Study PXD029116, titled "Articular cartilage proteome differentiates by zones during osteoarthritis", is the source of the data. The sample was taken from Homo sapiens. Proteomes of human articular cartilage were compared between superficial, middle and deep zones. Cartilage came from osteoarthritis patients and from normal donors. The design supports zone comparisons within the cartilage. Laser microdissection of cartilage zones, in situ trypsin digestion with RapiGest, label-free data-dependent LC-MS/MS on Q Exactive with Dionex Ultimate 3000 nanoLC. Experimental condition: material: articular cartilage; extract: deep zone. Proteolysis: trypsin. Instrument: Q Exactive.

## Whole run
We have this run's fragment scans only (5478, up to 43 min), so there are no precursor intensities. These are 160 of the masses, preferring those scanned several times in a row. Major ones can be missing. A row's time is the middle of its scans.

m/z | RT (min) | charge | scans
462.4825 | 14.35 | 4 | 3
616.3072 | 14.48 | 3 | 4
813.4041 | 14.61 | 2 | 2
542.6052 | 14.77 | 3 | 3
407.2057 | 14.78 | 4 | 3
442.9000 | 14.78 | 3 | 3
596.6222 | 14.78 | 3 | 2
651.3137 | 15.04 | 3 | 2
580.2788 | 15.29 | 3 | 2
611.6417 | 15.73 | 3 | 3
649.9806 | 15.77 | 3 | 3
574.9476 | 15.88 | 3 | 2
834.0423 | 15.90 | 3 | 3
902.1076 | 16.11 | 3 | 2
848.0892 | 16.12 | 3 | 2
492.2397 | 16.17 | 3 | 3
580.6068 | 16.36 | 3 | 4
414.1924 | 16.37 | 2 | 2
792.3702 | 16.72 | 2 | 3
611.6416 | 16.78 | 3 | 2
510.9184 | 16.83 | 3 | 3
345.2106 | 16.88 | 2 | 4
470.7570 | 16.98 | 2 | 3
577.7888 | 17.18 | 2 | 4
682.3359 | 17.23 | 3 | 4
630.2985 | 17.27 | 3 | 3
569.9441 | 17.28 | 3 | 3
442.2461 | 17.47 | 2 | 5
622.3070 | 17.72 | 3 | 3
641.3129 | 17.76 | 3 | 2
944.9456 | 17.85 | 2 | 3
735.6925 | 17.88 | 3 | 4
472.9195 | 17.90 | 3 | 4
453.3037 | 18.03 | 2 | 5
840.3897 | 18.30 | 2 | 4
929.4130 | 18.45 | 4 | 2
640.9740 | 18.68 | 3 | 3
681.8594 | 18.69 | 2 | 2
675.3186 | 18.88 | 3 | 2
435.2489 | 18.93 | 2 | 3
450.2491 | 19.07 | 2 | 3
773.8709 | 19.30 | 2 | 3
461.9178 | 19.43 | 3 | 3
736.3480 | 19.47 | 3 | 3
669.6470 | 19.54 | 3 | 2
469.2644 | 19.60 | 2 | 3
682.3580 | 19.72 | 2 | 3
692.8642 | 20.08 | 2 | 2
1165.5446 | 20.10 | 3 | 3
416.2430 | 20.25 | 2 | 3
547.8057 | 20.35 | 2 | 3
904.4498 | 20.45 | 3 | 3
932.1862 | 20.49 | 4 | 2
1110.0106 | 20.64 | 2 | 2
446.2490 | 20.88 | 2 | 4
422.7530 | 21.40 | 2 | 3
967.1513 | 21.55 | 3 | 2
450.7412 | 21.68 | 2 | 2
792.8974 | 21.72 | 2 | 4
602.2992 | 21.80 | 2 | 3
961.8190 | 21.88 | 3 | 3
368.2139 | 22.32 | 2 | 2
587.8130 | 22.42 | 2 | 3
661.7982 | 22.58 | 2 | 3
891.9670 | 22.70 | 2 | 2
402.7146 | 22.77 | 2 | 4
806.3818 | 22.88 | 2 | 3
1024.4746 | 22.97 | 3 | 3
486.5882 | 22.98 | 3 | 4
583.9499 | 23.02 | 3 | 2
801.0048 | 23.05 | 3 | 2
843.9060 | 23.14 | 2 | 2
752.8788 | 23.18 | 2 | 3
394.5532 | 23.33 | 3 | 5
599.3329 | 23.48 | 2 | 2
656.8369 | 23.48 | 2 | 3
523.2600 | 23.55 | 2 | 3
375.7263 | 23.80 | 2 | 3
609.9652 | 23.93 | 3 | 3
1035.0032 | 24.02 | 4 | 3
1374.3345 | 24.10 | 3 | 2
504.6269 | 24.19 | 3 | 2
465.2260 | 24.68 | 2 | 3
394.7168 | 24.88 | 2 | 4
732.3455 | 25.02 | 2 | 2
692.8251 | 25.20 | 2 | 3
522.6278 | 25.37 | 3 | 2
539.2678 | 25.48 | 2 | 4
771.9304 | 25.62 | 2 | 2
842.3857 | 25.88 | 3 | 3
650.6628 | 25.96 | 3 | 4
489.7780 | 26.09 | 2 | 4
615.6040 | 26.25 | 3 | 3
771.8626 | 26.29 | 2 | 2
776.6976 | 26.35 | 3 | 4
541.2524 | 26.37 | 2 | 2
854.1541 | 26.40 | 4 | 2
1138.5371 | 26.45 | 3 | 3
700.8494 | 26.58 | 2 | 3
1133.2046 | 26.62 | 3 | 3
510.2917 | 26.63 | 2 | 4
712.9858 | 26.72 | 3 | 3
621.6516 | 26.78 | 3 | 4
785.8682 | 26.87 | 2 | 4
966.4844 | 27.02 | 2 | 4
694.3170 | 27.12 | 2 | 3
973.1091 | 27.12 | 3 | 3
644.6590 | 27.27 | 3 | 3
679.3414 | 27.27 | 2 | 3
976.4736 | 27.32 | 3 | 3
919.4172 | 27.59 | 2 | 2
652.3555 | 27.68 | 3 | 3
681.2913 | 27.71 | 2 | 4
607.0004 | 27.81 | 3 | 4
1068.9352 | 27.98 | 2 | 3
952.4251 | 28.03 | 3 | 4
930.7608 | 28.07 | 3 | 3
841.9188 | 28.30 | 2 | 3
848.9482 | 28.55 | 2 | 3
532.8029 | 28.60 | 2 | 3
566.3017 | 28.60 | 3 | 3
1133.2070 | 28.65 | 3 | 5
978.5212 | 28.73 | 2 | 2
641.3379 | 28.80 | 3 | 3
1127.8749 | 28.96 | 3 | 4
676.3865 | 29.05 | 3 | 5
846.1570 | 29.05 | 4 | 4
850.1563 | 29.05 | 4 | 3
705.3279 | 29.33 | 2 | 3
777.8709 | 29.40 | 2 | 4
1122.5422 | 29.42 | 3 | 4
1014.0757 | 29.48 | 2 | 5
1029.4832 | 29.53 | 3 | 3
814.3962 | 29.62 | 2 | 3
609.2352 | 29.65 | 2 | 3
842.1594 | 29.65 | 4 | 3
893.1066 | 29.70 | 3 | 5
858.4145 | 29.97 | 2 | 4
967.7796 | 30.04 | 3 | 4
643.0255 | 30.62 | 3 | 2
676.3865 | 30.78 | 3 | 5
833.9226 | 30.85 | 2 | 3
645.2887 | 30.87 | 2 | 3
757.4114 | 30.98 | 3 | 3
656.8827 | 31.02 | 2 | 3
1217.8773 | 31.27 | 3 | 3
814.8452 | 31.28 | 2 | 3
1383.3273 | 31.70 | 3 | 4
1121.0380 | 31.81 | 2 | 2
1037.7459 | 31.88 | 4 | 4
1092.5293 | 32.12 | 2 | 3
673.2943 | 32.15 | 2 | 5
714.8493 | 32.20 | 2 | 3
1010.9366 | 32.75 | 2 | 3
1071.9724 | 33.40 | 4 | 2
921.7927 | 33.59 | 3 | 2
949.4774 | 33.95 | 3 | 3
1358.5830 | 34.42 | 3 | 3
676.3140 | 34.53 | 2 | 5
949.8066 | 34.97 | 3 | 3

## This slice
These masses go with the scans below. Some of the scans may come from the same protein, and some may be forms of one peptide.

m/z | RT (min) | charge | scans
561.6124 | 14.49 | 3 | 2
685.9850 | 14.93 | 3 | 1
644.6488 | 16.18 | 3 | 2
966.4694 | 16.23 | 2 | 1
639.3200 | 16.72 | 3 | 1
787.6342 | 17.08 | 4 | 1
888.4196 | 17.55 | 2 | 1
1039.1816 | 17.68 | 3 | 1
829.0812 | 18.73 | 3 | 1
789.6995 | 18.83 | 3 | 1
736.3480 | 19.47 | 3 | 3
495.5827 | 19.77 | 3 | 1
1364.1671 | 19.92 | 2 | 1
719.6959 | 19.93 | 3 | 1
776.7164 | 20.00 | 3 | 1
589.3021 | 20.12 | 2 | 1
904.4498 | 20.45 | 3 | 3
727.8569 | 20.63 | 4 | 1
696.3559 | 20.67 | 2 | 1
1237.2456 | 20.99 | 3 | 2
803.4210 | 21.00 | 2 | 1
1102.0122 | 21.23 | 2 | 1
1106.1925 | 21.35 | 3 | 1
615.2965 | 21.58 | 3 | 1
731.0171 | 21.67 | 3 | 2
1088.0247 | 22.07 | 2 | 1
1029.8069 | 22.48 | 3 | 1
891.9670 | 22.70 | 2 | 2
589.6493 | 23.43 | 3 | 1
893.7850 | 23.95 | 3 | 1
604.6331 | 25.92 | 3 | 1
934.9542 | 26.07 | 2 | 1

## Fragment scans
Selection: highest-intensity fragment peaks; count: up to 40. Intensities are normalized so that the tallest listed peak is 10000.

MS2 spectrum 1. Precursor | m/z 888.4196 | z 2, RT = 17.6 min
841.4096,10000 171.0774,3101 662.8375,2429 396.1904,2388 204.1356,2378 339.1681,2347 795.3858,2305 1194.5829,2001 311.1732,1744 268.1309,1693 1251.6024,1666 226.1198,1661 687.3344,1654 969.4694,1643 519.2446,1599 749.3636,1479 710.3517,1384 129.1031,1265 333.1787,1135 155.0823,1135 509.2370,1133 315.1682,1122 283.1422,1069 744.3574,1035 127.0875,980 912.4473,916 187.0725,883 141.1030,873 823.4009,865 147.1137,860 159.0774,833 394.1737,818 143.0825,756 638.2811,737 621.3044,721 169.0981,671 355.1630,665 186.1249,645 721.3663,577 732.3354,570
Fragment assignments: int. GP-CO at 127.0875, y1-H2O at 129.1031, int. PA-CO at 141.1030, int. P[Oxidation]G-CO at 143.0825, y1 at 147.1137, int. GP at 155.0823, a2 at 159.0774, int. PA at 169.0981, int. P[Oxidation]G at 171.0774, y2-H2O at 186.1249, b2 at 187.0725, y2 at 204.1356, int. PQ at 226.1198, int. P[Oxidation]GP at 268.1309, int. GPQ at 283.1422, y3-H2O at 315.1682, y3 at 333.1787, int. P[Oxidation]GPA at 339.1681, int. PAGE at 355.1630, int. P[Oxidation]GPAG at 396.1904, int. PGPAGE at 509.2370, y5 at 519.2446, y7 at 687.3344, y16^2+ at 710.3517, y8 at 744.3574, y18^2+ at 795.3858, y9-H2O at 823.4009, y9 at 841.4096, y10 at 912.4473, y11 at 969.4694, y13 at 1194.5829, y14 at 1251.6024
Peptide: GEP[Oxidation]GPAGPQGAPGPAGEEGK (favoured, 75%)

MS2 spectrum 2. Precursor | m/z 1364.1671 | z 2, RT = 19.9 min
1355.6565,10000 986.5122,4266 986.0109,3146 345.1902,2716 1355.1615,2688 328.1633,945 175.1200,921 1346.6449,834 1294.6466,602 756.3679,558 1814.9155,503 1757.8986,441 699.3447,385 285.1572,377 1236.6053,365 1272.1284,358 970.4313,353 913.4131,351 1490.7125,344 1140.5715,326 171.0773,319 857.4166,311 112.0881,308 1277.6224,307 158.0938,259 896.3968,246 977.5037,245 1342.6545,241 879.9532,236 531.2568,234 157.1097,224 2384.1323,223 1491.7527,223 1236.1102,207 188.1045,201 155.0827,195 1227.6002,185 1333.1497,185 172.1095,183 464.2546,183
Fragment assignments: imm(R-NH3) at 112.0881, int. GP at 155.0827, y1-H2O at 157.1097, a2 at 158.0938, int. P[Oxidation]G at 171.0773, y1 at 175.1200, y3-NH3 at 328.1633, y3 at 345.1902, int. PP[Oxidation]GPV at 464.2546, y5 at 531.2568, y7 at 699.3447, y8 at 756.3679, y9 at 857.4166, b10-NH3 at 896.3968, b10 at 913.4131, b11 at 970.4313, y21-NH3^2+ at 977.5037, y21^2+ at 986.0109, y21^2+ isotope at 986.5122, y12 at 1140.5715, y27-NH3^2+ at 1227.6002, y27^2+ at 1236.1102, y27^2+ isotope at 1236.6053, y14-NH3 at 1277.6224, y14 at 1294.6466, p-H2O^2+ at 1355.1615, p-NH3^2+ at 1355.6565, b17 at 1490.7125, y19 at 1757.8986, y20 at 1814.9155
Peptide: QGAP[Oxidation]GASGDRGPP[Oxidation]GPVGPP[Oxidation]GLTGPAGEP[Oxidation]GR (outside chance, 35%)

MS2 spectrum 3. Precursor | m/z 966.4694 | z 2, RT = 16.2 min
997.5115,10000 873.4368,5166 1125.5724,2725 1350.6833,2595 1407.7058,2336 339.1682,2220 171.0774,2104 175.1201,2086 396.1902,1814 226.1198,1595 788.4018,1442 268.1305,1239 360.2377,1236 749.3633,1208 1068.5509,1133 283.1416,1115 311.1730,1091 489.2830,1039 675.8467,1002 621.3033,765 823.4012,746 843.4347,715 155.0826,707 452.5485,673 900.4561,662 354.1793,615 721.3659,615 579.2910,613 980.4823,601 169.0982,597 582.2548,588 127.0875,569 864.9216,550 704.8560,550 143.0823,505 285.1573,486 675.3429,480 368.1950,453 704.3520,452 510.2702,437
Fragment assignments: int. GP-CO at 127.0875, int. P[Oxidation]G-CO at 143.0823, int. GP at 155.0826, int. PA at 169.0982, int. P[Oxidation]G at 171.0774, y1 at 175.1201, int. PQ at 226.1198, int. P[Oxidation]GP at 268.1305, int. GPQ at 283.1416, int. P[Oxidation]GPA at 339.1682, int. AGPQ at 354.1793, y3 at 360.2377, int. P[Oxidation]GPAG at 396.1902, y4 at 489.2830, b7 at 582.2548, y6 at 675.3429, y14^2+ at 675.8467, y15^2+ at 704.3520, y15^2+ isotope at 704.8560, y17^2+ at 788.4018, y8 at 843.4347, y19-NH3^2+ at 864.9216, y19^2+ at 873.4368, y9 at 900.4561, y10-NH3 at 980.4823, y10 at 997.5115, y11 at 1068.5509, y12 at 1125.5724, y14 at 1350.6833, y15 at 1407.7058
Peptide: GEP[Oxidation]GPAGPQGAPGPAGEEGKR (favoured, 75%)

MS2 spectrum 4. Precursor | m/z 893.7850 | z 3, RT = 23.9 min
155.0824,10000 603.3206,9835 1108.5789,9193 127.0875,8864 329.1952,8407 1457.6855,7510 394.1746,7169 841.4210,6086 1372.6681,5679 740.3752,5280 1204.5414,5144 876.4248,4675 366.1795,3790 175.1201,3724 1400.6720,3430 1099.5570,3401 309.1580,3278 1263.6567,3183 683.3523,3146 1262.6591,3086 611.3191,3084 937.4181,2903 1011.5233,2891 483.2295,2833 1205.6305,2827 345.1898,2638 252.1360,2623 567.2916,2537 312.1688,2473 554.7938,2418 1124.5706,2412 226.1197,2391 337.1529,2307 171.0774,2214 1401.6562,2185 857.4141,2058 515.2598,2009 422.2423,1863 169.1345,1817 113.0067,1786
Fragment assignments: int. PG-CO at 127.0875, int. PG at 155.0824, int. P[Oxidation]G at 171.0774, y1 at 175.1201, int. GAP at 226.1197, int. GPP at 252.1360, int. GPPG at 309.1580, y3-NH3 at 312.1688, y3 at 329.1952, b4-NH3 at 337.1529, b5-NH3 at 394.1746, y5 at 515.2598, y12^2+ at 554.7938, y13^2+ at 603.3206, y7 at 683.3523, y8 at 740.3752, y9 at 841.4210, b11-NH3 at 937.4181, y11 at 1011.5233, y24^2+ at 1099.5570, y12 at 1108.5789, b14-NH3 at 1204.5414, y13 at 1205.6305, y14 at 1262.6591, y14 isotope at 1263.6567, b16-NH3 at 1400.6720, b17-NH3 at 1457.6855
Peptide: QGAPGASGDRGPP[Oxidation]GPVGPPGLTGPAGEPGR (outside chance, 35%)

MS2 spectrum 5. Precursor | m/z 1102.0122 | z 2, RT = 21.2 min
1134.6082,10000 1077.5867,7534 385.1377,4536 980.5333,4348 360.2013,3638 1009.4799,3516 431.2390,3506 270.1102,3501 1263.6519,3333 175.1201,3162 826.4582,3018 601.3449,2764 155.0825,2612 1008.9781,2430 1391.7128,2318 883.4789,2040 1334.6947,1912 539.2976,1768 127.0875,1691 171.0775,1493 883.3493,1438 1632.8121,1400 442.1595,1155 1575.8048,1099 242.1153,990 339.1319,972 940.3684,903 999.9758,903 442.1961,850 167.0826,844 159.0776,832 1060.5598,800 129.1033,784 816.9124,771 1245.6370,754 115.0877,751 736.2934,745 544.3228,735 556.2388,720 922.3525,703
Fragment assignments: int. PG-CO at 127.0875, int. PG at 155.0825, a2 at 159.0776, y1 at 175.1201, int. GPS at 242.1153, int. PGD at 270.1102, y3 at 360.2013, int. PGDD at 385.1377, y4 at 431.2390, int. PGDDG at 442.1595, int. PSGAE at 442.1961, y5 at 544.3228, y6 at 601.3449, y18^2+ at 816.9124, y8 at 826.4582, y9 at 883.4789, b11-H2O at 922.3525, b11 at 940.3684, y10 at 980.5333, y22-H2O^2+ at 999.9758, y22^2+ at 1008.9781, y22^2+ isotope at 1009.4799, y11-NH3 at 1060.5598, y11 at 1077.5867, y12 at 1134.6082, y13-H2O at 1245.6370, y13 at 1263.6519, y14 at 1334.6947, y15 at 1391.7128, y17 at 1575.8048, y18 at 1632.8121
Peptide: GEPGDDGPSGAEGPPGPQGLAGQR (secure, 99%)

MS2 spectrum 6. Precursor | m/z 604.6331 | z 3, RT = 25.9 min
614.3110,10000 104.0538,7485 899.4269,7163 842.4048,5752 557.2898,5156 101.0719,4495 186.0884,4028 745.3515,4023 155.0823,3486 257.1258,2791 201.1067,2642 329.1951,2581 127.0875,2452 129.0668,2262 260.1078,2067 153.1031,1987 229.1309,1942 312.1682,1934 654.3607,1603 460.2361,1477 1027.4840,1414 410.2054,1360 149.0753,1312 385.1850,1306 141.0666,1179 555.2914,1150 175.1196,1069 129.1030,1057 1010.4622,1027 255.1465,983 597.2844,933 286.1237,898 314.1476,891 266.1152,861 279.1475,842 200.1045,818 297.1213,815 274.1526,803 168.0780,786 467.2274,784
Fragment assignments: a2 at 101.0719, imm(M) at 104.0538, int. GP-CO at 127.0875, b2 at 129.0668, int. GP at 155.0823, b3-H2O at 168.0780, y1 at 175.1196, b3 at 186.0884, int. AQ at 200.1045, a4 at 229.1309, y2-NH3 at 255.1465, b4 at 257.1258, int. MQ at 260.1078, y5^2+ at 279.1475, int. GPM at 286.1237, y3-NH3 at 312.1682, int. GGAQ at 314.1476, y3 at 329.1951, b5 at 385.1850, y4 at 460.2361, b7 at 555.2914, y5 at 557.2898, y6-NH3 at 597.2844, y6 at 614.3110, b8 at 654.3607, y7 at 745.3515, y8 at 842.4048, y9 at 899.4269, y10-NH3 at 1010.4622, y10 at 1027.4840
Peptide: AGGAQLGVMQGPMGPMGPR (secure, 99%)

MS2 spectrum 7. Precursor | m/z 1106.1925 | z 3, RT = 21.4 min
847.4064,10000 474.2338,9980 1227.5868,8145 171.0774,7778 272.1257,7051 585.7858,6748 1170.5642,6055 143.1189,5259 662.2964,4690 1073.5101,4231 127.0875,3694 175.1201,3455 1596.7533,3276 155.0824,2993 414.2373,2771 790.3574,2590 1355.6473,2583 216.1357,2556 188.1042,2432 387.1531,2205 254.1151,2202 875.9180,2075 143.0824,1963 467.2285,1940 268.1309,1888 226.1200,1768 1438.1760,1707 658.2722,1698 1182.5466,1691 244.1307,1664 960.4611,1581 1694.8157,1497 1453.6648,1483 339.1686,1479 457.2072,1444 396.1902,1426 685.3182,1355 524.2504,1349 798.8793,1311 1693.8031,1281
Fragment assignments: int. GP-CO at 127.0875, int. P[Oxidation]G-CO at 143.0824, a2 at 143.1189, int. GP at 155.0824, int. P[Oxidation]G at 171.0774, y1 at 175.1201, int. AGP at 226.1200, int. P[Oxidation]GT-H2O at 254.1151, int. GPP[Oxidation] at 268.1309, int. P[Oxidation]GT at 272.1257, int. P[Oxidation]AGP at 339.1686, int. P[Oxidation]GTD at 387.1531, int. QGPP[Oxidation] at 396.1902, y4-NH3 at 457.2072, int. PP[Oxidation]GAQ at 467.2285, y4 at 474.2338, int. PP[Oxidation]GAQG at 524.2504, y11^2+ at 585.7858, y6 at 662.2964, y7 at 790.3574, y16^2+ at 798.8793, y17^2+ at 847.4064, y18^2+ at 875.9180, y9 at 960.4611, y10 at 1073.5101, y11 at 1170.5642, y12 at 1227.5868, y13 at 1355.6473, y31^2+ at 1438.1760, y16 at 1596.7533, y17 at 1693.8031, y17 isotope at 1694.8157
Peptide: GLP[Oxidation]GTP[Oxidation]GTDGPKGASGP[Oxidation]AGPP[Oxidation]GAQGPP[Oxidation]GLQGMP[Oxidation]GER (outside chance, 20%); GLP[Oxidation]GTP[Oxidation]GTDGP[Oxidation]KGASGPAGPP[Oxidation]GAQGPP[Oxidation]GLQGMP[Oxidation]GER (outside chance, 20%)
Same sequence; the site is what is uncertain.

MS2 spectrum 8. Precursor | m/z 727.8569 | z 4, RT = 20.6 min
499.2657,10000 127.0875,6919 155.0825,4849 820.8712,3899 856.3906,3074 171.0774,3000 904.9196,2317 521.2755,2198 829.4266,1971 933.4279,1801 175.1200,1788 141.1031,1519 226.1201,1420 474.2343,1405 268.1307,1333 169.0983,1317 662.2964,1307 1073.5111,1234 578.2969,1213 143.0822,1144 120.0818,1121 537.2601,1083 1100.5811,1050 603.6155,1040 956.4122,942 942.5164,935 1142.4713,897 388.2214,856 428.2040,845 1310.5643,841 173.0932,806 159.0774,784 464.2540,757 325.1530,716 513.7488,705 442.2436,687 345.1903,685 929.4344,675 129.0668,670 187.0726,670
Fragment assignments: a2 at 127.0875, int. AG at 129.0668, int. PA-CO at 141.1031, int. P[Oxidation]G-CO at 143.0822, b2 at 155.0825, int. TG at 159.0774, int. PA at 169.0983, int. P[Oxidation]G at 171.0774, y1 at 175.1200, int. GE at 187.0726, int. GPA at 226.1201, b3 at 268.1307, b4 at 325.1530, y3 at 345.1903, y9^2+ at 428.2040, y4 at 442.2436, int. PP[Oxidation]GPV at 464.2540, y5 at 499.2657, b6 at 521.2755, b7 at 578.2969, y19^3+ at 603.6155, y17^2+ at 820.8712, b10 at 829.4266, y18^2+ at 856.3906, y19^2+ at 904.9196, y20^2+ at 933.4279, b11 at 942.5164, b13 at 1100.5811
Peptide: GPP[Oxidation]GPVGPPGLTGPAGEP[Oxidation]GREGSP[Oxidation]GADGPP[Oxidation]GR (favoured, 65%); GP[Oxidation]PGPVGPPGLTGPAGEP[Oxidation]GREGSP[Oxidation]GADGPP[Oxidation]GR (outside chance, 5%)
Same sequence; the site is what is uncertain.

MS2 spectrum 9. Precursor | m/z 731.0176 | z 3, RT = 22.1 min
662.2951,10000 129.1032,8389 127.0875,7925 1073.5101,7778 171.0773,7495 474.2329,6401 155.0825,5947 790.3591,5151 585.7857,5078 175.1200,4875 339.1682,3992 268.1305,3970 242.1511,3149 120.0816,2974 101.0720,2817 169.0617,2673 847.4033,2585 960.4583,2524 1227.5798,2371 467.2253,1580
Fragment assignments: a2 at 101.0720, int. GP-CO at 127.0875, int. GP at 155.0825, int. P[Oxidation]G at 171.0773, y1 at 175.1200, int. LQ at 242.1511, int. GPP[Oxidation] at 268.1305, int. AGPP[Oxidation] at 339.1682, int. PP[Oxidation]GAQ at 467.2253, y4 at 474.2329, y11^2+ at 585.7857, y6 at 662.2951, y7 at 790.3591, y17^2+ at 847.4033, y9 at 960.4583, y10 at 1073.5101, y12 at 1227.5798
Peptide: GASGPAGPP[Oxidation]GAQGPP[Oxidation]GLQGMP[Oxidation]GER (outside chance, 35%)

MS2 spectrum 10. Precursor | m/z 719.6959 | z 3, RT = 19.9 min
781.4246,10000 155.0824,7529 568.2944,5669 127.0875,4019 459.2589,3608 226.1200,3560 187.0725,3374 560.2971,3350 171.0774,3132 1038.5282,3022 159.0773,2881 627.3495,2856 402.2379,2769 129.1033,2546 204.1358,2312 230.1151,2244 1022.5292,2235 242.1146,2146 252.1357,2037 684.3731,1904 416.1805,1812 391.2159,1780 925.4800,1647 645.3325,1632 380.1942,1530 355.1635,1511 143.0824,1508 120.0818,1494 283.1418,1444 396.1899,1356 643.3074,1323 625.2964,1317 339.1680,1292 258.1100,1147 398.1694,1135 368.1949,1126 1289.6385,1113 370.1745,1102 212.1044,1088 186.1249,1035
Fragment assignments: int. PG-CO at 127.0875, y1-H2O at 129.1033, int. P[Oxidation]G-CO at 143.0824, int. PG at 155.0824, a2 at 159.0773, int. P[Oxidation]G at 171.0774, y2-H2O at 186.1249, b2 at 187.0725, y2 at 204.1358, int. TGA-H2O at 212.1044, int. GAP at 226.1200, int. TGA at 230.1151, int. GSP at 242.1146, int. PGP at 252.1357, int. P[Oxidation]GS at 258.1100, int. GAPG at 283.1418, int. SPGP at 339.1680, int. PP[Oxidation]GS at 355.1635, int. PGAPG at 380.1942, y9^2+ at 391.2159, b5-H2O at 398.1694, y4 at 402.2379, b5 at 416.1805, y5 at 459.2589, y13^2+ at 568.2944, b8-H2O at 625.2964, y7 at 627.3495, b8 at 643.3074, y15^2+ at 645.3325, y8 at 684.3731, y9 at 781.4246, y11 at 925.4800, y12 at 1038.5282
Peptide: GETGAVGAPGAPGPP[Oxidation]GSPGPAGPTGK (uncertain, 50%); GETGAVGAPGAP[Oxidation]GPPGSPGPAGPTGK (outside chance, 20%)
Same sequence; the site is what is uncertain.

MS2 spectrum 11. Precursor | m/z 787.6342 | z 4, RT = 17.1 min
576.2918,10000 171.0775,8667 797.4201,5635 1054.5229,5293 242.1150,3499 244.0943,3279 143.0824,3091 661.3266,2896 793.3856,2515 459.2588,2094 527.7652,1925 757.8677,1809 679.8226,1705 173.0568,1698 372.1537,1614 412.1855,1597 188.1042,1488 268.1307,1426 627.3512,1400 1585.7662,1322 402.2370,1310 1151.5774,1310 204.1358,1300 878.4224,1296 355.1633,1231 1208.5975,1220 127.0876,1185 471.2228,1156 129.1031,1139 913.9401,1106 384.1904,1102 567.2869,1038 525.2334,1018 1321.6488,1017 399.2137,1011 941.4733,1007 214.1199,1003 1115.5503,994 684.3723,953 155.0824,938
Fragment assignments: no assignments
Peptide: not identified

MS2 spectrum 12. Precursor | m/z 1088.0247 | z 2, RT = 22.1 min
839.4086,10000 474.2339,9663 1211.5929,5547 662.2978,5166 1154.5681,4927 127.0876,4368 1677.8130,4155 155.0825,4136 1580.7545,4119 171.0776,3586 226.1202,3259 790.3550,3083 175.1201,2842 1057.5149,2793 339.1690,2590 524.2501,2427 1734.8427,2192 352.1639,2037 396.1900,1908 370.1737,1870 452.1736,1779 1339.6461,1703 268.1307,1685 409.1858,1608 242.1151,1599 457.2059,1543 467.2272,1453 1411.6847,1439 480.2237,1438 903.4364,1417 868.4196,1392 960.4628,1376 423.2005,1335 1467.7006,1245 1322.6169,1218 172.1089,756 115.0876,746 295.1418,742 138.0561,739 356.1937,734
Fragment assignments: int. GP-CO at 127.0876, int. GP at 155.0825, int. P[Oxidation]G at 171.0776, y1 at 175.1201, int. GPA at 226.1202, int. SGP at 242.1151, int. GPP[Oxidation] at 268.1307, int. AGPP[Oxidation] at 339.1690, b5-H2O at 352.1639, int. GLQG at 356.1937, b5 at 370.1737, b6-H2O at 423.2005, y4-NH3 at 457.2059, int. PP[Oxidation]GAQ at 467.2272, y4 at 474.2339, b7-H2O at 480.2237, int. PP[Oxidation]GAQG at 524.2501, y6 at 662.2978, y7 at 790.3550, y17^2+ at 839.4086, y8 at 903.4364, y9 at 960.4628, y10 at 1057.5149, y11 at 1154.5681, y12 at 1211.5929, y13-NH3 at 1322.6169, y13 at 1339.6461, y15 at 1467.7006, y16 at 1580.7545, y17 at 1677.8130, y18 at 1734.8427
Peptide: GASGPAGPP[Oxidation]GAQGPPGLQGMP[Oxidation]GER (favoured, 75%)

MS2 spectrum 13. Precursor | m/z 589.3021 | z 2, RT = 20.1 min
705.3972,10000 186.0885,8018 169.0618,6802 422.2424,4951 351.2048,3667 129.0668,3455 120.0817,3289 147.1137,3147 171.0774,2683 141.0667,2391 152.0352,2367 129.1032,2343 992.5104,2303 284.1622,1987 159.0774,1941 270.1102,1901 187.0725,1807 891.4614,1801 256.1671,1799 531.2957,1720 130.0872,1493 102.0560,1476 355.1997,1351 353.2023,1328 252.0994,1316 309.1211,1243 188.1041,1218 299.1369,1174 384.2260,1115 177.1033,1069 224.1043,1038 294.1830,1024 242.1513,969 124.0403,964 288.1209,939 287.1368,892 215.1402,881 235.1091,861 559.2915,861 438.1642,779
Fragment assignments: imm(E) at 102.0560, imm(F) at 120.0817, int. AG at 129.0668, y1-H2O at 129.1032, y1-NH3 at 130.0872, int. TG-H2O at 141.0667, y1 at 147.1137, int. TG at 159.0774, b2-NH3 at 169.0618, int. P[Oxidation]G at 171.0774, b2 at 186.0885, int. GE at 187.0725, int. GIA at 242.1513, b3-NH3 at 270.1102, int. P[Oxidation]GI at 284.1622, b3 at 287.1368, int. TGE at 288.1209, y2 at 294.1830, y3 at 351.2048, y7^2+ at 353.2023, int. P[Oxidation]GIA at 355.1997, y4 at 422.2424, int. P[Oxidation]GIAGF at 559.2915, y7 at 705.3972, y9 at 891.4614, y10 at 992.5104
Peptide: GQTGEP[Oxidation]GIAGFK (favoured, 70%)

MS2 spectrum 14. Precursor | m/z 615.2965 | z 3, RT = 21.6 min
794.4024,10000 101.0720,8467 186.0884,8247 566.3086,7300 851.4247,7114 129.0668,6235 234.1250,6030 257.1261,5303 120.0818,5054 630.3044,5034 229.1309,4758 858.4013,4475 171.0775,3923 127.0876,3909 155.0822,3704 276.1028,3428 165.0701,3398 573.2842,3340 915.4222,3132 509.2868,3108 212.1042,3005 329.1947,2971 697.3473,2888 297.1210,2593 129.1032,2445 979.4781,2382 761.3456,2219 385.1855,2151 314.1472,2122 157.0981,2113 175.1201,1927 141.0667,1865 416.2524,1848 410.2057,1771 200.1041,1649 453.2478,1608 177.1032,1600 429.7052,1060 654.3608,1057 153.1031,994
Compared with scan 6, this peptide measures about 31.99 Da heavier. Recurring here: scan 6's b2, b3, b4, b5, b8, y1 and y3.
Fragment assignments: a2 at 101.0720, b2 at 129.0668, y1 at 175.1201, b3 at 186.0884, a4 at 229.1309, b4 at 257.1261, int. GGAQ at 314.1472, y3 at 329.1947, b5 at 385.1855, y8^2+ at 429.7052, y5-CH4SO at 509.2868, y6-CH4SO at 566.3086, y5 at 573.2842, y6 at 630.3044, b8 at 654.3608, y7-CH4SO at 697.3473, y7 at 761.3456, y8-CH4SO at 794.4024, y9-CH4SO at 851.4247, y8 at 858.4013, y9 at 915.4222, y10-CH4SO at 979.4781
Peptide: AGGAQLGVM[Oxidation]QGPMGPM[Oxidation]GPR (secure, 99%)

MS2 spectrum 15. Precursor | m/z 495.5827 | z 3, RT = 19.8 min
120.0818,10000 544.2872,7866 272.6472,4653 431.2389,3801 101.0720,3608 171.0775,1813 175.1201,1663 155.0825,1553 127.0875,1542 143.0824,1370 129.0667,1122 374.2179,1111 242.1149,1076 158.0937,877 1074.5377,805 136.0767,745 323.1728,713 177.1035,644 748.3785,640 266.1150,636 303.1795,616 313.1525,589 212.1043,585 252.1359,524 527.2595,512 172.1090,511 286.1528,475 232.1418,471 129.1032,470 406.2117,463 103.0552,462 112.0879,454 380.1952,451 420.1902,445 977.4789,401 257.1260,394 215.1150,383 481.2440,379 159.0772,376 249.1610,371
Fragment assignments: a2 at 101.0720, imm(R-NH3) at 112.0879, imm(F) at 120.0818, int. GP-CO at 127.0875, b2 at 129.0667, int. AA at 143.0824, int. GP at 155.0825, y1-NH3 at 158.0937, int. TG at 159.0772, int. P[Oxidation]G at 171.0775, y1 at 175.1201, y2-NH3 at 215.1150, y2 at 232.1418, int. P[Oxidation]GA at 242.1149, int. GPP at 252.1359, b3 at 257.1260, y6^2+ at 272.6472, y3-NH3 at 286.1528, y3 at 303.1795, int. P[Oxidation]GAA at 313.1525, int. PPGA at 323.1728, y4 at 374.2179, int. QGPP at 380.1952, y5 at 431.2389, int. PPGATG at 481.2440, y6-NH3 at 527.2595, y6 at 544.2872, y8 at 748.3785, y11 at 977.4789, y12 at 1074.5377
Peptide: GAQGPPGATGFP[Oxidation]GAAGR (probable, 90%)

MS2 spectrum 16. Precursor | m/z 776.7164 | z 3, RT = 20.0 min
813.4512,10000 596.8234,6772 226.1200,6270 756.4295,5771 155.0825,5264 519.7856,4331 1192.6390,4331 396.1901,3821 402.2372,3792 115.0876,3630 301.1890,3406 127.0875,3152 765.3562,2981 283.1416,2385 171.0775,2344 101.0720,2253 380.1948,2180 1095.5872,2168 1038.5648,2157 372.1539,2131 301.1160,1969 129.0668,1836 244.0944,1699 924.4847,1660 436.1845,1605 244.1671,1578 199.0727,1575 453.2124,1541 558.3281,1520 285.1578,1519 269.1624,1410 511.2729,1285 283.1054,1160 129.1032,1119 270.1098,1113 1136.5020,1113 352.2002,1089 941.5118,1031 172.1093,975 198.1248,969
Fragment assignments: imm(Q) at 101.0720, int. GP-CO at 127.0875, int. AG at 129.0668, y1-H2O at 129.1032, int. GP at 155.0825, int. P[Oxidation]G at 171.0775, int. PQ-CO at 198.1248, int. PQ at 226.1200, b3 at 244.0944, y2 at 244.1671, b4-H2O at 283.1054, int. GPQ at 283.1416, b4 at 301.1160, y3 at 301.1890, b5 at 372.1539, int. PQGP at 380.1948, int. P[Oxidation]GPQ at 396.1901, y4 at 402.2372, int. P[Oxidation]GPQG at 453.2124, y11-NH3^2+ at 511.2729, y11^2+ at 519.7856, y6 at 558.3281, y13^2+ at 596.8234, y8 at 756.4295, y9 at 813.4512, y10-NH3 at 924.4847, y10 at 941.5118, y11 at 1038.5648, y12 at 1095.5872, b14 at 1136.5020, y13 at 1192.6390
Peptide: GDAGAP[Oxidation]GPQGPSGAPGPQGPTGVTGPK (uncertain, 55%)

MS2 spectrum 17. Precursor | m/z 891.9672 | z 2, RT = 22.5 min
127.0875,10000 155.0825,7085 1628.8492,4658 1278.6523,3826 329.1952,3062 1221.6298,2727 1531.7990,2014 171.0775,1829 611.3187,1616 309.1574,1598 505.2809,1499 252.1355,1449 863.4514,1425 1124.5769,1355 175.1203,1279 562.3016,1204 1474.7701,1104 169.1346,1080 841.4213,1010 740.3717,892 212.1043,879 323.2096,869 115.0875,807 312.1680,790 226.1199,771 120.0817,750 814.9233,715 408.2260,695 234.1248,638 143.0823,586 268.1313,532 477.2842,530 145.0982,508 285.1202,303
Fragment assignments: a2 at 127.0875, int. P[Oxidation]G-CO at 143.0823, b2 at 155.0825, int. P[Oxidation]G at 171.0775, y1 at 175.1203, int. GPA at 226.1199, b3-H2O at 234.1248, b3 at 252.1355, int. GPP[Oxidation] at 268.1313, b4 at 309.1574, y3-NH3 at 312.1680, y3 at 329.1952, int. PGPVG at 408.2260, a6 at 477.2842, b6 at 505.2809, b7 at 562.3016, y13^2+ at 611.3187, y8 at 740.3717, y18^2+ at 814.9233, y9 at 841.4213, y19^2+ at 863.4514, y12 at 1124.5769, y13 at 1221.6298, y14 at 1278.6523, y16 at 1474.7701, y17 at 1531.7990, y18 at 1628.8492
Peptide: GPPGPVGPP[Oxidation]GLTGPAGEPGR (favoured, 70%)

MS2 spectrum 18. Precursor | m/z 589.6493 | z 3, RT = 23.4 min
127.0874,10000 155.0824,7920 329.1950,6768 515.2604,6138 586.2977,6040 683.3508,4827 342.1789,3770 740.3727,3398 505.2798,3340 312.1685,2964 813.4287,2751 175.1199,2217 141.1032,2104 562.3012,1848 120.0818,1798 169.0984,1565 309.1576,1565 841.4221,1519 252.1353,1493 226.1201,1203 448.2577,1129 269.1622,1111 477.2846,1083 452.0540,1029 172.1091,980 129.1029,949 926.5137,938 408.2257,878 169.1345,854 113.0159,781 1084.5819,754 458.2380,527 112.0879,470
Fragment assignments: imm(R-NH3) at 112.0879, a2 at 127.0874, int. PA-CO at 141.1032, b2 at 155.0824, int. PA at 169.0984, y1 at 175.1199, int. GPA at 226.1201, b3 at 252.1353, b4 at 309.1576, y3-NH3 at 312.1685, y3 at 329.1950, y7^2+ at 342.1789, int. PGPVG at 408.2257, int. PPGPV at 448.2577, y4 at 458.2380, a6 at 477.2846, b6 at 505.2798, y5 at 515.2604, b7 at 562.3012, y6 at 586.2977, y7 at 683.3508, y8 at 740.3727, b10 at 813.4287, y9 at 841.4221, b11 at 926.5137, b13 at 1084.5819
Peptide: GPPGPVGPPGLTGPAGEPGR (secure, 99%)

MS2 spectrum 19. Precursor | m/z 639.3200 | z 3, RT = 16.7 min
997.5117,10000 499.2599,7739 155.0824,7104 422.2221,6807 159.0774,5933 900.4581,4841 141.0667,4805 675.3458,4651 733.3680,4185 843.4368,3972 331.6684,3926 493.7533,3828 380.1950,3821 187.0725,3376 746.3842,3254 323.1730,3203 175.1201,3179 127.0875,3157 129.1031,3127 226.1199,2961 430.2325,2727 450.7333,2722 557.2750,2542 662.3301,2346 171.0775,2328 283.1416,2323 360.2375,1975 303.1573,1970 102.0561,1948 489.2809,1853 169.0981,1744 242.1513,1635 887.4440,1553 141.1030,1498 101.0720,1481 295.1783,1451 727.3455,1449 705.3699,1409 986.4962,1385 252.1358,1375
Fragment assignments: imm(Q) at 101.0720, imm(E) at 102.0561, int. PG-CO at 127.0875, int. PA-CO at 141.1030, int. PG at 155.0824, a2 at 159.0774, int. PA at 169.0981, y1 at 175.1201, b2 at 187.0725, int. PQ at 226.1199, int. PGP at 252.1358, int. GPQ at 283.1416, int. PGPA at 323.1730, y3 at 360.2375, int. PGPAG at 380.1950, y8^2+ at 422.2221, y9^2+ at 450.7333, y4 at 489.2809, y10^2+ at 499.2599, y6 at 675.3458, y7 at 746.3842, y8 at 843.4368, y9 at 900.4581, y10 at 997.5117
Peptide: GEPGPAGPQGAPGPAGEEGKR (probable, 90%)

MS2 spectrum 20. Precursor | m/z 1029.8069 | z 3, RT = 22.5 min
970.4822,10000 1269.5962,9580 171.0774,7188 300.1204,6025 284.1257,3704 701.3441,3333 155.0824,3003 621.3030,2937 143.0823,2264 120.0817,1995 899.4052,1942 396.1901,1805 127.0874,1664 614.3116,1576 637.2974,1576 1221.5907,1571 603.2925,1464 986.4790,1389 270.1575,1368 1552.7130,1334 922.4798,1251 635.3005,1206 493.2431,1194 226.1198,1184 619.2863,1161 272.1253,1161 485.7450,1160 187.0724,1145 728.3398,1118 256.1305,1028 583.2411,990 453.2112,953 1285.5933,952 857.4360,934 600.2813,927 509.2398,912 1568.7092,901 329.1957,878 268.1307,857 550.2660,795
Fragment assignments: imm(F) at 120.0817, a2 at 127.0874, int. P[Oxidation]G-CO at 143.0823, b2 at 155.0824, int. P[Oxidation]G at 171.0774, int. GE at 187.0724, int. GPA at 226.1198, b3 at 268.1307, int. P[Oxidation]GP[Oxidation] at 284.1257, int. GEP[Oxidation] at 300.1204, y3 at 329.1957, int. P[Oxidation]GPAG at 396.1901, y10^2+ at 485.7450, b6 at 493.2431, b7 at 550.2660, int. PGEP[Oxidation]GE at 583.2411, b8-H2O at 603.2925, y6 at 614.3116, b8 at 621.3030, y13^2+ at 635.3005, y7 at 701.3441, y15^2+ at 728.3398, y9 at 857.4360, y10 at 970.4822, y13 at 1269.5962, y16 at 1552.7130
Peptide: GPP[Oxidation]GPAGAP[Oxidation]GP[Oxidation]QGFQGNPGEP[Oxidation]GEP[Oxidation]GVSGPMGPR (outside chance, 25%); GPP[Oxidation]GPAGAPGP[Oxidation]QGFQGNP[Oxidation]GEP[Oxidation]GEP[Oxidation]GVSGPMGPR (outside chance, 10%)
Same sequence; the site is what is uncertain.

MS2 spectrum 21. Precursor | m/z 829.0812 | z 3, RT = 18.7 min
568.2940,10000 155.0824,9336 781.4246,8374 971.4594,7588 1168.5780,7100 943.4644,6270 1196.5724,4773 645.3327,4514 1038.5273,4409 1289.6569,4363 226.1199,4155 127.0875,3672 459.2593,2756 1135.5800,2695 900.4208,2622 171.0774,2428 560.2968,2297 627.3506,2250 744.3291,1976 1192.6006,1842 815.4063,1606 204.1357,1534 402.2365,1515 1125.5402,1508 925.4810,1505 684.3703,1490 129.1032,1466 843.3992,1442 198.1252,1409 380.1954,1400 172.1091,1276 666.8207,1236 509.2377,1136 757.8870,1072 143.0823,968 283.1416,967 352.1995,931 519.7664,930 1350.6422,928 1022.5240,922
Fragment assignments: int. PG-CO at 127.0875, y1-H2O at 129.1032, int. P[Oxidation]G-CO at 143.0823, int. PG at 155.0824, int. P[Oxidation]G at 171.0774, y2 at 204.1357, int. GAP at 226.1199, int. GAPG at 283.1416, int. PGAPG at 380.1954, y4 at 402.2365, y5 at 459.2593, int. PGPP[Oxidation]GS at 509.2377, y12^2+ at 519.7664, y13^2+ at 568.2940, y7 at 627.3506, y15^2+ at 645.3327, b16-H2O^2+ at 666.8207, y8 at 684.3703, b8 at 744.3291, y18^2+ at 757.8870, y9 at 781.4246, a9 at 815.4063, b9 at 843.3992, b10 at 900.4208, y11 at 925.4810, a11 at 943.4644, b11 at 971.4594, y12 at 1038.5273, b13 at 1125.5402, y13 at 1135.5800, a14 at 1168.5780, y14 at 1192.6006, b14 at 1196.5724, y15 at 1289.6569, b16 at 1350.6422
Peptide: GDRGETGAVGAPGAPGPP[Oxidation]GSPGPAGPTGK (probable, 90%)

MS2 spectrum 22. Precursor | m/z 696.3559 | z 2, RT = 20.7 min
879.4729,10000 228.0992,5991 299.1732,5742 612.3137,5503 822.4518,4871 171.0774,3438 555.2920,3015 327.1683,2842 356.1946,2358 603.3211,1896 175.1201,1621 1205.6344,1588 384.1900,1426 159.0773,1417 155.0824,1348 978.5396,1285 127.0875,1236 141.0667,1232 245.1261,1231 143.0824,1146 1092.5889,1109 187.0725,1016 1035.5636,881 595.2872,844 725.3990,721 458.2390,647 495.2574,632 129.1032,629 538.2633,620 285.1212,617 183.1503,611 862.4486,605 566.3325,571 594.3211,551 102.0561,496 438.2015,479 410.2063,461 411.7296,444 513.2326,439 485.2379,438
Fragment assignments: imm(E) at 102.0561, int. GP-CO at 127.0875, int. P[Oxidation]G-CO at 143.0824, int. GP at 155.0824, a2 at 159.0773, int. P[Oxidation]G at 171.0774, y1 at 175.1201, b2 at 187.0725, int. P[Oxidation]GG at 228.0992, int. P[Oxidation]GGV at 327.1683, int. P[Oxidation]GGVG at 384.1900, y8^2+ at 411.7296, y4 at 458.2390, a6 at 485.2379, b6 at 513.2326, y5-NH3 at 538.2633, y5 at 555.2920, y13-H2O^2+ at 594.3211, y6-NH3 at 595.2872, y13^2+ at 603.3211, y6 at 612.3137, y7 at 725.3990, y8 at 822.4518, y9-NH3 at 862.4486, y9 at 879.4729, y10 at 978.5396, y11 at 1035.5636, y12 at 1092.5889, y13 at 1205.6344
Peptide: GEP[Oxidation]GGVGPIGPPGER (probable, 90%)

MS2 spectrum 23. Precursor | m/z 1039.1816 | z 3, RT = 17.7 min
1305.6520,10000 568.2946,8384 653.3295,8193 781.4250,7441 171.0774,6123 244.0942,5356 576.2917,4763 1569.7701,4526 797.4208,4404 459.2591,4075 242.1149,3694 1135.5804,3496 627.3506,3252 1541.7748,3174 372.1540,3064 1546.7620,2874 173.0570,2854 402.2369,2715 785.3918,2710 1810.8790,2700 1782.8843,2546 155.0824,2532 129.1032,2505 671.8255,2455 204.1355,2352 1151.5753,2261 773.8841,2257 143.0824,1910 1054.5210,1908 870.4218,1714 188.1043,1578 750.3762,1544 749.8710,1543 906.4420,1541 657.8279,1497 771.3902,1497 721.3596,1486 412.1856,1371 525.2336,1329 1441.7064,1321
Fragment assignments: y1-H2O at 129.1032, int. AA at 143.0824, int. PG at 155.0824, int. P[Oxidation]G at 171.0774, b2 at 173.0570, y2 at 204.1355, int. GAP[Oxidation] at 242.1149, b3 at 244.0942, b5 at 372.1540, y4 at 402.2369, y5 at 459.2591, int. PP[Oxidation]GSP[Oxidation]G at 525.2336, y13^2+ at 576.2917, y7 at 627.3506, y15^2+ at 653.3295, b15^2+ at 671.8255, b16^2+ at 721.3596, b17^2+ at 749.8710, b17^2+ isotope at 750.3762, y18^2+ at 773.8841, b18^2+ at 785.3918, y9 at 797.4208, b20^2+ at 870.4218, y12 at 1054.5210, y13 at 1151.5753, y15 at 1305.6520, b16 at 1441.7064, a18 at 1541.7748, y18 at 1546.7620, b18 at 1569.7701, a21 at 1782.8843, b21 at 1810.8790
Peptide: DGAAGVKGDRGETGAVGAP[Oxidation]GAPGPP[Oxidation]GSP[Oxidation]GPAGPTGK (outside chance, 35%)

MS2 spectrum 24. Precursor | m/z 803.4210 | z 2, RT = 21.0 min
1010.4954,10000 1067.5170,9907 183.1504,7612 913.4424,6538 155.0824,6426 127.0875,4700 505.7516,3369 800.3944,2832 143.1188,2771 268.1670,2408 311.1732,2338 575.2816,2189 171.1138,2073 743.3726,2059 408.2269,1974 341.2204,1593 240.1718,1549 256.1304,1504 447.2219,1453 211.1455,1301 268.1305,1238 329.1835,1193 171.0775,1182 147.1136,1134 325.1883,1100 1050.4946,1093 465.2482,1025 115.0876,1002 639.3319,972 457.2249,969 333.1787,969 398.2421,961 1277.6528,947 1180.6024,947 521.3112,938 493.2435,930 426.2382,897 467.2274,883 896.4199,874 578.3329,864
Fragment assignments: int. GP-CO at 127.0875, a2 at 143.1188, y1 at 147.1136, int. GP at 155.0824, int. P[Oxidation]G at 171.0775, b2 at 171.1138, int. PI-CO at 183.1504, int. PI at 211.1455, int. TGP at 256.1304, int. GPP[Oxidation] at 268.1305, int. GPI at 268.1670, b4-H2O at 311.1732, int. GPIG at 325.1883, b4 at 329.1835, y3 at 333.1787, a5 at 398.2421, b5-H2O at 408.2269, b5 at 426.2382, y4 at 447.2219, y10^2+ at 457.2249, int. P[Oxidation]GPAGA at 467.2274, int. PP[Oxidation]GPAG at 493.2435, y11^2+ at 505.7516, b6-H2O at 521.3112, y6 at 575.2816, b7-H2O at 578.3329, y14^2+ at 639.3319, y8 at 743.3726, y9 at 800.3944, y10-NH3 at 896.4199, y10 at 913.4424, y11 at 1010.4954, y12-NH3 at 1050.4946, y12 at 1067.5170, y13 at 1180.6024, y14 at 1277.6528
Peptide: GLTGPIGPP[Oxidation]GPAGANGEK (probable, 90%)

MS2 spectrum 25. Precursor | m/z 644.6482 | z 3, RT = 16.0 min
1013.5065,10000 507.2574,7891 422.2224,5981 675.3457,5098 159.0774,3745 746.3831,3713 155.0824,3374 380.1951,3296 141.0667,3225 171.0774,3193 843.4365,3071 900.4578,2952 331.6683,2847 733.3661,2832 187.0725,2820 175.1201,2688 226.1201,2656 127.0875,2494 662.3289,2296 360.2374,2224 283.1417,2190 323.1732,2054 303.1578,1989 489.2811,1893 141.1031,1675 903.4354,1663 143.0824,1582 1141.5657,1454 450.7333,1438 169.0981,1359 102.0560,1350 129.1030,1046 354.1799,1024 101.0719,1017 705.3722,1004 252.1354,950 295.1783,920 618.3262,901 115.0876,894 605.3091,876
Compared with scan 19, this peptide measures about 15.98 Da heavier. The peaks in common include that scan's y3, y4, y6, y7, y8, y8^2+, y9 and y9^2+. Shifted by that mass, divided by the ion's charge: scan 19's y10 to 1013.5065, y10^2+ to 507.2574.
Fragment assignments: imm(Q) at 101.0719, imm(E) at 102.0560, int. PG-CO at 127.0875, int. PA-CO at 141.1031, int. P[Oxidation]G-CO at 143.0824, int. PG at 155.0824, a2 at 159.0774, int. PA at 169.0981, int. P[Oxidation]G at 171.0774, y1 at 175.1201, b2 at 187.0725, int. PQ at 226.1201, int. PGP at 252.1354, int. GPQ at 283.1417, int. PGPA at 323.1732, int. AGPQ at 354.1799, y3 at 360.2374, int. PGPAG at 380.1951, y8^2+ at 422.2224, y9^2+ at 450.7333, y4 at 489.2811, y10^2+ at 507.2574, y5 at 618.3262, y6 at 675.3457, y7 at 746.3831, y8 at 843.4365, y9 at 900.4578, y10 at 1013.5065, y12 at 1141.5657
Peptide: GEPGPAGPQGAP[Oxidation]GPAGEEGKR (probable, 90%)

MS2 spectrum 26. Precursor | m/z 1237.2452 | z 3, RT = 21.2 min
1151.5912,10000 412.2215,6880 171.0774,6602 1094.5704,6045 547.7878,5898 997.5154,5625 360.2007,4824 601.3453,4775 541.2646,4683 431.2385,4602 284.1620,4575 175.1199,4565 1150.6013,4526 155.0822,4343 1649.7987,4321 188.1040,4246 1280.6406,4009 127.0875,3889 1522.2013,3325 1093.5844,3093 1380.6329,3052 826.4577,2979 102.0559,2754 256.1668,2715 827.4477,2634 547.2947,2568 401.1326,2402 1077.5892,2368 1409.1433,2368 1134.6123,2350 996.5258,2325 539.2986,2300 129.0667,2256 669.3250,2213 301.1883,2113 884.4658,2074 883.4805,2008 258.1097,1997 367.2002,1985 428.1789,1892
Fragment assignments: imm(E) at 102.0559, b2 at 129.0667, y1 at 175.1199, b3 at 258.1097, int. P[Oxidation]GL at 284.1620, y3 at 360.2007, int. P[Oxidation]GDD at 401.1326, int. P[Oxidation]GLQ at 412.2215, b5 at 428.1789, y4 at 431.2385, b6 at 541.2646, y11^2+ at 547.2947, y6 at 601.3453, b7 at 669.3250, y8 at 826.4577, y9 at 883.4805, y10 at 996.5258, y11 at 1093.5844, y12 at 1150.6013
Peptide: AGEP[Oxidation]GLQGPAGPP[Oxidation]GEKGEP[Oxidation]GDDGPSGAEGPP[Oxidation]GPQGLAGQR (outside chance, 30%)

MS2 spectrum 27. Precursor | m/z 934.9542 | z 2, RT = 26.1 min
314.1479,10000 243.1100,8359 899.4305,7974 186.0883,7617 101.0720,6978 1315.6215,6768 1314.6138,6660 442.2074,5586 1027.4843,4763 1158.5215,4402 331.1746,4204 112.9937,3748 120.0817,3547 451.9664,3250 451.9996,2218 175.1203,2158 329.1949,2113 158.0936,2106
Compared with scan 6, this peptide measures about 57.02 Da heavier. The peaks in common include that scan's y1, y3 and y9. Shifted by that mass: that scan's b2 to 186.0883, b3 to 243.1100, b4 to 314.1479, b5 to 442.2074.
Fragment assignments: a1 at 101.0720, a2 at 158.0936, y1 at 175.1203, b2 at 186.0883, b3 at 243.1100, b4 at 314.1479, y3 at 329.1949, b5 at 442.2074, y9 at 899.4305, y11 at 1158.5215, y13 at 1314.6138, y13 isotope at 1315.6215
Peptide: [Carbamidomethyl]-AGGAQLGVMQGPMGPMGPR (favoured, 70%)

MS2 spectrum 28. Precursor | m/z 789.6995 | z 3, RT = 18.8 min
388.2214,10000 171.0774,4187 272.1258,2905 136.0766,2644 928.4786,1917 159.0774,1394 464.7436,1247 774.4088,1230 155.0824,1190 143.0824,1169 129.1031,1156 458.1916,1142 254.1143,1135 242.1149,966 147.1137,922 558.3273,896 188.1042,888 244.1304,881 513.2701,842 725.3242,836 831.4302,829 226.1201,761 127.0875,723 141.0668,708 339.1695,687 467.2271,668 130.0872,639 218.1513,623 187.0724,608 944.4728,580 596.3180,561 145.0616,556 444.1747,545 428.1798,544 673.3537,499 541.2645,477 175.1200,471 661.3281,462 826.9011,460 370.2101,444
Fragment assignments: int. GP-CO at 127.0875, y1-H2O at 129.1031, y1-NH3 at 130.0872, int. P[Oxidation]G-CO at 143.0824, int. GS at 145.0616, y1 at 147.1137, int. GP at 155.0824, a2 at 159.0774, int. P[Oxidation]G at 171.0774, b2 at 187.0724, y2 at 218.1513, int. GPA at 226.1201, int. P[Oxidation]GA at 242.1149, a3 at 272.1258, int. P[Oxidation]GPA at 339.1695, y4-H2O at 370.2101, y4 at 388.2214, int. P[Oxidation]GSP[Oxidation]G at 428.1798, b5 at 458.1916, y10^2+ at 464.7436, int. P[Oxidation]GPAGA at 467.2271, int. PGTDGI at 541.2645, y6 at 558.3273, y7 at 673.3537, y8 at 774.4088, y19^2+ at 826.9011, y9 at 831.4302, y10 at 928.4786
Peptide: GEP[Oxidation]GTP[Oxidation]GSP[Oxidation]GPAGASGNPGTDGIP[Oxidation]GAK (outside chance, 35%)

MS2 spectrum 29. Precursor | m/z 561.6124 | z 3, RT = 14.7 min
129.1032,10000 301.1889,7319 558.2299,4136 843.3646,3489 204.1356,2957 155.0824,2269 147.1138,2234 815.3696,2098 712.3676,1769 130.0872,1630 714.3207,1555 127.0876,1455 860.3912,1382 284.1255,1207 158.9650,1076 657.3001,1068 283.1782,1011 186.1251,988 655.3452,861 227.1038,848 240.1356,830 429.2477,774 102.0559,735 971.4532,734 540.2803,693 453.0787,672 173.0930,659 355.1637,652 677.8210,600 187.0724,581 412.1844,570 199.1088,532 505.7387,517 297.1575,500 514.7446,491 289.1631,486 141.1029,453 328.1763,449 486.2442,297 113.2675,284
Fragment assignments: imm(E) at 102.0559, int. GP-CO at 127.0876, y1-H2O at 129.1032, y1-NH3 at 130.0872, y1 at 147.1138, int. GP at 155.0824, y2-H2O at 186.1251, int. GE at 187.0724, int. PE-CO at 199.1088, y2 at 204.1356, int. PE at 227.1038, y3-H2O at 283.1782, int. GPE at 284.1255, y3 at 301.1889, y7^2+ at 328.1763, int. PEGA at 355.1637, y5 at 429.2477, b10-H2O^2+ at 505.7387, b10^2+ at 514.7446, y6-H2O at 540.2803, b5 at 558.2299, y7 at 655.3452, b6 at 657.3001, y8 at 712.3676, b7 at 714.3207, a8 at 815.3696, b8 at 843.3646, b9 at 971.4532
Peptide: [Carbamidomethyl]-GDRGDVGEKGPEGAPGK (favoured, 70%)

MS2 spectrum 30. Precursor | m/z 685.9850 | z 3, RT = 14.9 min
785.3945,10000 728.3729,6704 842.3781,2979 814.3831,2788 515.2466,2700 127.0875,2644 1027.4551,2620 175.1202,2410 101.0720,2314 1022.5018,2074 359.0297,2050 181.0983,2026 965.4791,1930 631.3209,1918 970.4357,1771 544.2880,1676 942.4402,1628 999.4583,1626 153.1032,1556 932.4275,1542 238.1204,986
Fragment assignments: a1 at 101.0720, y1 at 175.1202, y11^2+ at 515.2466, y6 at 544.2880, y7 at 631.3209, y8 at 728.3729, y9 at 785.3945, a9 at 814.3831, b9 at 842.3781, y10 at 932.4275, a10 at 942.4402, y11-CH4SO at 965.4791, b10 at 970.4357, y12-CH4SO at 1022.5018, b11 at 1027.4551
Peptide: QGDRGEAGAQGPM[Oxidation]GPSGP[Oxidation]AGAR (outside chance, 20%); QGDRGEAGAQGP[Oxidation]MGPSGP[Oxidation]AGAR (outside chance, 15%)
Same sequence; the site is what is uncertain.

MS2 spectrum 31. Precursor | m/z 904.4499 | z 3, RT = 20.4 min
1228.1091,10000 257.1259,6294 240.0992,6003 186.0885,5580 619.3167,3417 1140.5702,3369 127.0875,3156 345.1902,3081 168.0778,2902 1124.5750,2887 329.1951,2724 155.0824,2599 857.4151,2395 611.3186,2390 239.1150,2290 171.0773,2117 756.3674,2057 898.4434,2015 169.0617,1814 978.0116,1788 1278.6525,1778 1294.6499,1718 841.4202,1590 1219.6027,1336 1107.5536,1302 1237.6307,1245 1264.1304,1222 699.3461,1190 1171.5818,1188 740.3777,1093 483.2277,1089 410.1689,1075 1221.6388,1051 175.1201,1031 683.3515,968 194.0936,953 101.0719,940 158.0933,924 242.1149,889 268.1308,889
Fragment assignments: a1 at 101.0719, int. GP-CO at 127.0875, int. GP at 155.0824, a2 at 158.0933, b2-H2O at 168.0778, b2-NH3 at 169.0617, int. P[Oxidation]G at 171.0773, y1 at 175.1201, b2 at 186.0885, b3-H2O at 239.1150, b3-NH3 at 240.0992, int. GAP[Oxidation] at 242.1149, b3 at 257.1259, int. GPP[Oxidation] at 268.1308, y3 at 345.1902, b5-NH3 at 410.1689, y13^2+ at 611.3186, y7 at 699.3461, y8 at 756.3674, y9 at 857.4151, p-H2O^3+ at 898.4434, y21^2+ at 978.0116, y24^2+ at 1107.5536, y12 at 1124.5750, y26^2+ at 1171.5818, y27-NH3^2+ at 1219.6027, y13 at 1221.6388, y27^2+ at 1228.1091, y14 at 1278.6525
Peptide: QGAP[Oxidation]GASGDRGPP[Oxidation]GPVGPPGLTGPAGEP[Oxidation]GR (outside chance, 15%); QGAP[Oxidation]GASGDRGPPGPVGPP[Oxidation]GLTGPAGEP[Oxidation]GR (outside chance, 10%); QGAP[Oxidation]GASGDRGPP[Oxidation]GPVGPP[Oxidation]GLTGPAGEPGR (outside chance, 5%)
Same sequence; the site is what is uncertain.

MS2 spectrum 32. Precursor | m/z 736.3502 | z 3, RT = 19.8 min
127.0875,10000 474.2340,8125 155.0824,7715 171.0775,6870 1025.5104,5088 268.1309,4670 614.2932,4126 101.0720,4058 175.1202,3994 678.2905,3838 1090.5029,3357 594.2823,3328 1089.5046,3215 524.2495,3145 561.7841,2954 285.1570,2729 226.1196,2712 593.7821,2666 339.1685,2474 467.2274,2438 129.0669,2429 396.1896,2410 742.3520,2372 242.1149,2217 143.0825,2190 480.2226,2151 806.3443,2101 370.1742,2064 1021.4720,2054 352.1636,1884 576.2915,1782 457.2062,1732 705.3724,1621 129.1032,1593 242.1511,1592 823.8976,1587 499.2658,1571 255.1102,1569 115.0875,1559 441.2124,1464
Fragment assignments: a2 at 101.0720, b2 at 129.0669, y1 at 175.1202, int. GPA at 226.1196, int. SGP at 242.1149, b4-H2O at 255.1102, int. GPP[Oxidation] at 268.1309, int. AGPP[Oxidation] at 339.1685, b5-H2O at 352.1636, b5 at 370.1742, int. QGPP[Oxidation] at 396.1896, b6 at 441.2124, y4-NH3 at 457.2062, int. PP[Oxidation]GAQ at 467.2274, y4 at 474.2340, b7-H2O at 480.2226, int. PP[Oxidation]GAQG at 524.2495, y11-CH4SO^2+ at 561.7841, y11^2+ at 593.7821, y11^2+ isotope at 594.2823, y6-CH4SO at 614.2932, y6 at 678.2905, y7-CH4SO at 742.3520, y7 at 806.3443, b13 at 1021.4720, y10-CH4SO at 1025.5104, y10 at 1089.5046, y10 isotope at 1090.5029
Peptide: GASGPAGPP[Oxidation]GAQGPP[Oxidation]GLQGM[Oxidation]P[Oxidation]GER (outside chance, 35%)

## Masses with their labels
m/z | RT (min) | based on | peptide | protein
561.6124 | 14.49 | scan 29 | [Carbamidomethyl]-GDRGDVGEKGPEGAPGK (uncertain) | COL2A1, if the peptide is right
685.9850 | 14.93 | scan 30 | QGDRGEAGAQGPM[Oxidation]GPSGP[Oxidation]AGAR (only a guess) | COL2A1, if the peptide is right
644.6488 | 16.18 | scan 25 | GEPGPAGPQGAP[Oxidation]GPAGEEGKR | COL2A1
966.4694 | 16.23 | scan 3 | GEP[Oxidation]GPAGPQGAPGPAGEEGKR (uncertain) | COL2A1, if the peptide is right
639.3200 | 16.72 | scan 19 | GEPGPAGPQGAPGPAGEEGKR | COL2A1
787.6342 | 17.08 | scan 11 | unknown | -
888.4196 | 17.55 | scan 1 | GEP[Oxidation]GPAGPQGAPGPAGEEGK (uncertain) | COL2A1, if the peptide is right
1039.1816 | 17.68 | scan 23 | DGAAGVKGDRGETGAVGAP[Oxidation]GAPGPP[Oxidation]GSP[Oxidation]GPAGPTGK (only a guess) | COL2A1, if the peptide is right
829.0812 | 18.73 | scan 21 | GDRGETGAVGAPGAPGPP[Oxidation]GSPGPAGPTGK | COL2A1
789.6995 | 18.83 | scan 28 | GEP[Oxidation]GTP[Oxidation]GSP[Oxidation]GPAGASGNPGTDGIP[Oxidation]GAK (only a guess) | COL2A1, if the peptide is right
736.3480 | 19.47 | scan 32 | GASGPAGPP[Oxidation]GAQGPP[Oxidation]GLQGM[Oxidation]P[Oxidation]GER (only a guess) | COL2A1, if the peptide is right
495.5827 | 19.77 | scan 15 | GAQGPPGATGFP[Oxidation]GAAGR | COL2A1
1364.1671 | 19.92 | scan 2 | QGAP[Oxidation]GASGDRGPP[Oxidation]GPVGPP[Oxidation]GLTGPAGEP[Oxidation]GR (only a guess) | COL2A1, if the peptide is right
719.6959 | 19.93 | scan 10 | GETGAVGAPGAPGPP[Oxidation]GSPGPAGPTGK (only a guess) | COL2A1, if the peptide is right
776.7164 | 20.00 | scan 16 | GDAGAP[Oxidation]GPQGPSGAPGPQGPTGVTGPK (uncertain) | COL2A1, if the peptide is right
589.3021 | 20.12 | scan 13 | GQTGEP[Oxidation]GIAGFK (uncertain) | COL2A1, if the peptide is right
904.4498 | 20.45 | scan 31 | QGAP[Oxidation]GASGDRGPP[Oxidation]GPVGPPGLTGPAGEP[Oxidation]GR (only a guess) | COL2A1, if the peptide is right
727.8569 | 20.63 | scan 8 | GPP[Oxidation]GPVGPPGLTGPAGEP[Oxidation]GREGSP[Oxidation]GADGPP[Oxidation]GR (uncertain) | COL2A1, if the peptide is right
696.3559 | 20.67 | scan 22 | GEP[Oxidation]GGVGPIGPPGER | COL2A1
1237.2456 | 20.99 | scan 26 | AGEP[Oxidation]GLQGPAGPP[Oxidation]GEKGEP[Oxidation]GDDGPSGAEGPP[Oxidation]GPQGLAGQR (only a guess) | COL2A1, if the peptide is right
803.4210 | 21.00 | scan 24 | GLTGPIGPP[Oxidation]GPAGANGEK | COL2A1
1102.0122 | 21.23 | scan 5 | GEPGDDGPSGAEGPPGPQGLAGQR | COL2A1
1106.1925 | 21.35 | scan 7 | GLP[Oxidation]GTP[Oxidation]GTDGPKGASGP[Oxidation]AGPP[Oxidation]GAQGPP[Oxidation]GLQGMP[Oxidation]GER (only a guess) | COL2A1, if the peptide is right
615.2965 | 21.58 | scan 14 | AGGAQLGVM[Oxidation]QGPMGPM[Oxidation]GPR | COL2A1
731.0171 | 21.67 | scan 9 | GASGPAGPP[Oxidation]GAQGPP[Oxidation]GLQGMP[Oxidation]GER (only a guess) | COL2A1, if the peptide is right
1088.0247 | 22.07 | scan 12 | GASGPAGPP[Oxidation]GAQGPPGLQGMP[Oxidation]GER (uncertain) | COL2A1, if the peptide is right
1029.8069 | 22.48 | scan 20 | GPP[Oxidation]GPAGAP[Oxidation]GP[Oxidation]QGFQGNPGEP[Oxidation]GEP[Oxidation]GVSGPMGPR (only a guess) | COL2A1, if the peptide is right
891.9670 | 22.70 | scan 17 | GPPGPVGPP[Oxidation]GLTGPAGEPGR (uncertain) | COL2A1, if the peptide is right
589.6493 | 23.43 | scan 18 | GPPGPVGPPGLTGPAGEPGR | COL2A1
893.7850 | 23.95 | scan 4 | QGAPGASGDRGPP[Oxidation]GPVGPPGLTGPAGEPGR (only a guess) | COL2A1, if the peptide is right
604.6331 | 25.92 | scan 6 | AGGAQLGVMQGPMGPMGPR | COL2A1
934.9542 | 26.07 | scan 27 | [Carbamidomethyl]-AGGAQLGVMQGPMGPMGPR (uncertain) | COL2A1, if the peptide is right

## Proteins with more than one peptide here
- Scans 5, 6, 14, 15, 18, 19, 21, 22, 24 and 25: 8 peptides of Collagen alpha-1(II) chain (COL2A1, P02458). These scans cover residues 191-209, 471-491, 495-509, 786-803, 888-904, 957-980, 1017-1036 and 1056-1084 of its 1487 residues. Scans 1, 2, 3, 4, 7, 8, 9, 10, 12, 13, 16, 17, 20, 23, 26, 27, 28, 29, 30, 31 and 32 may belong here too.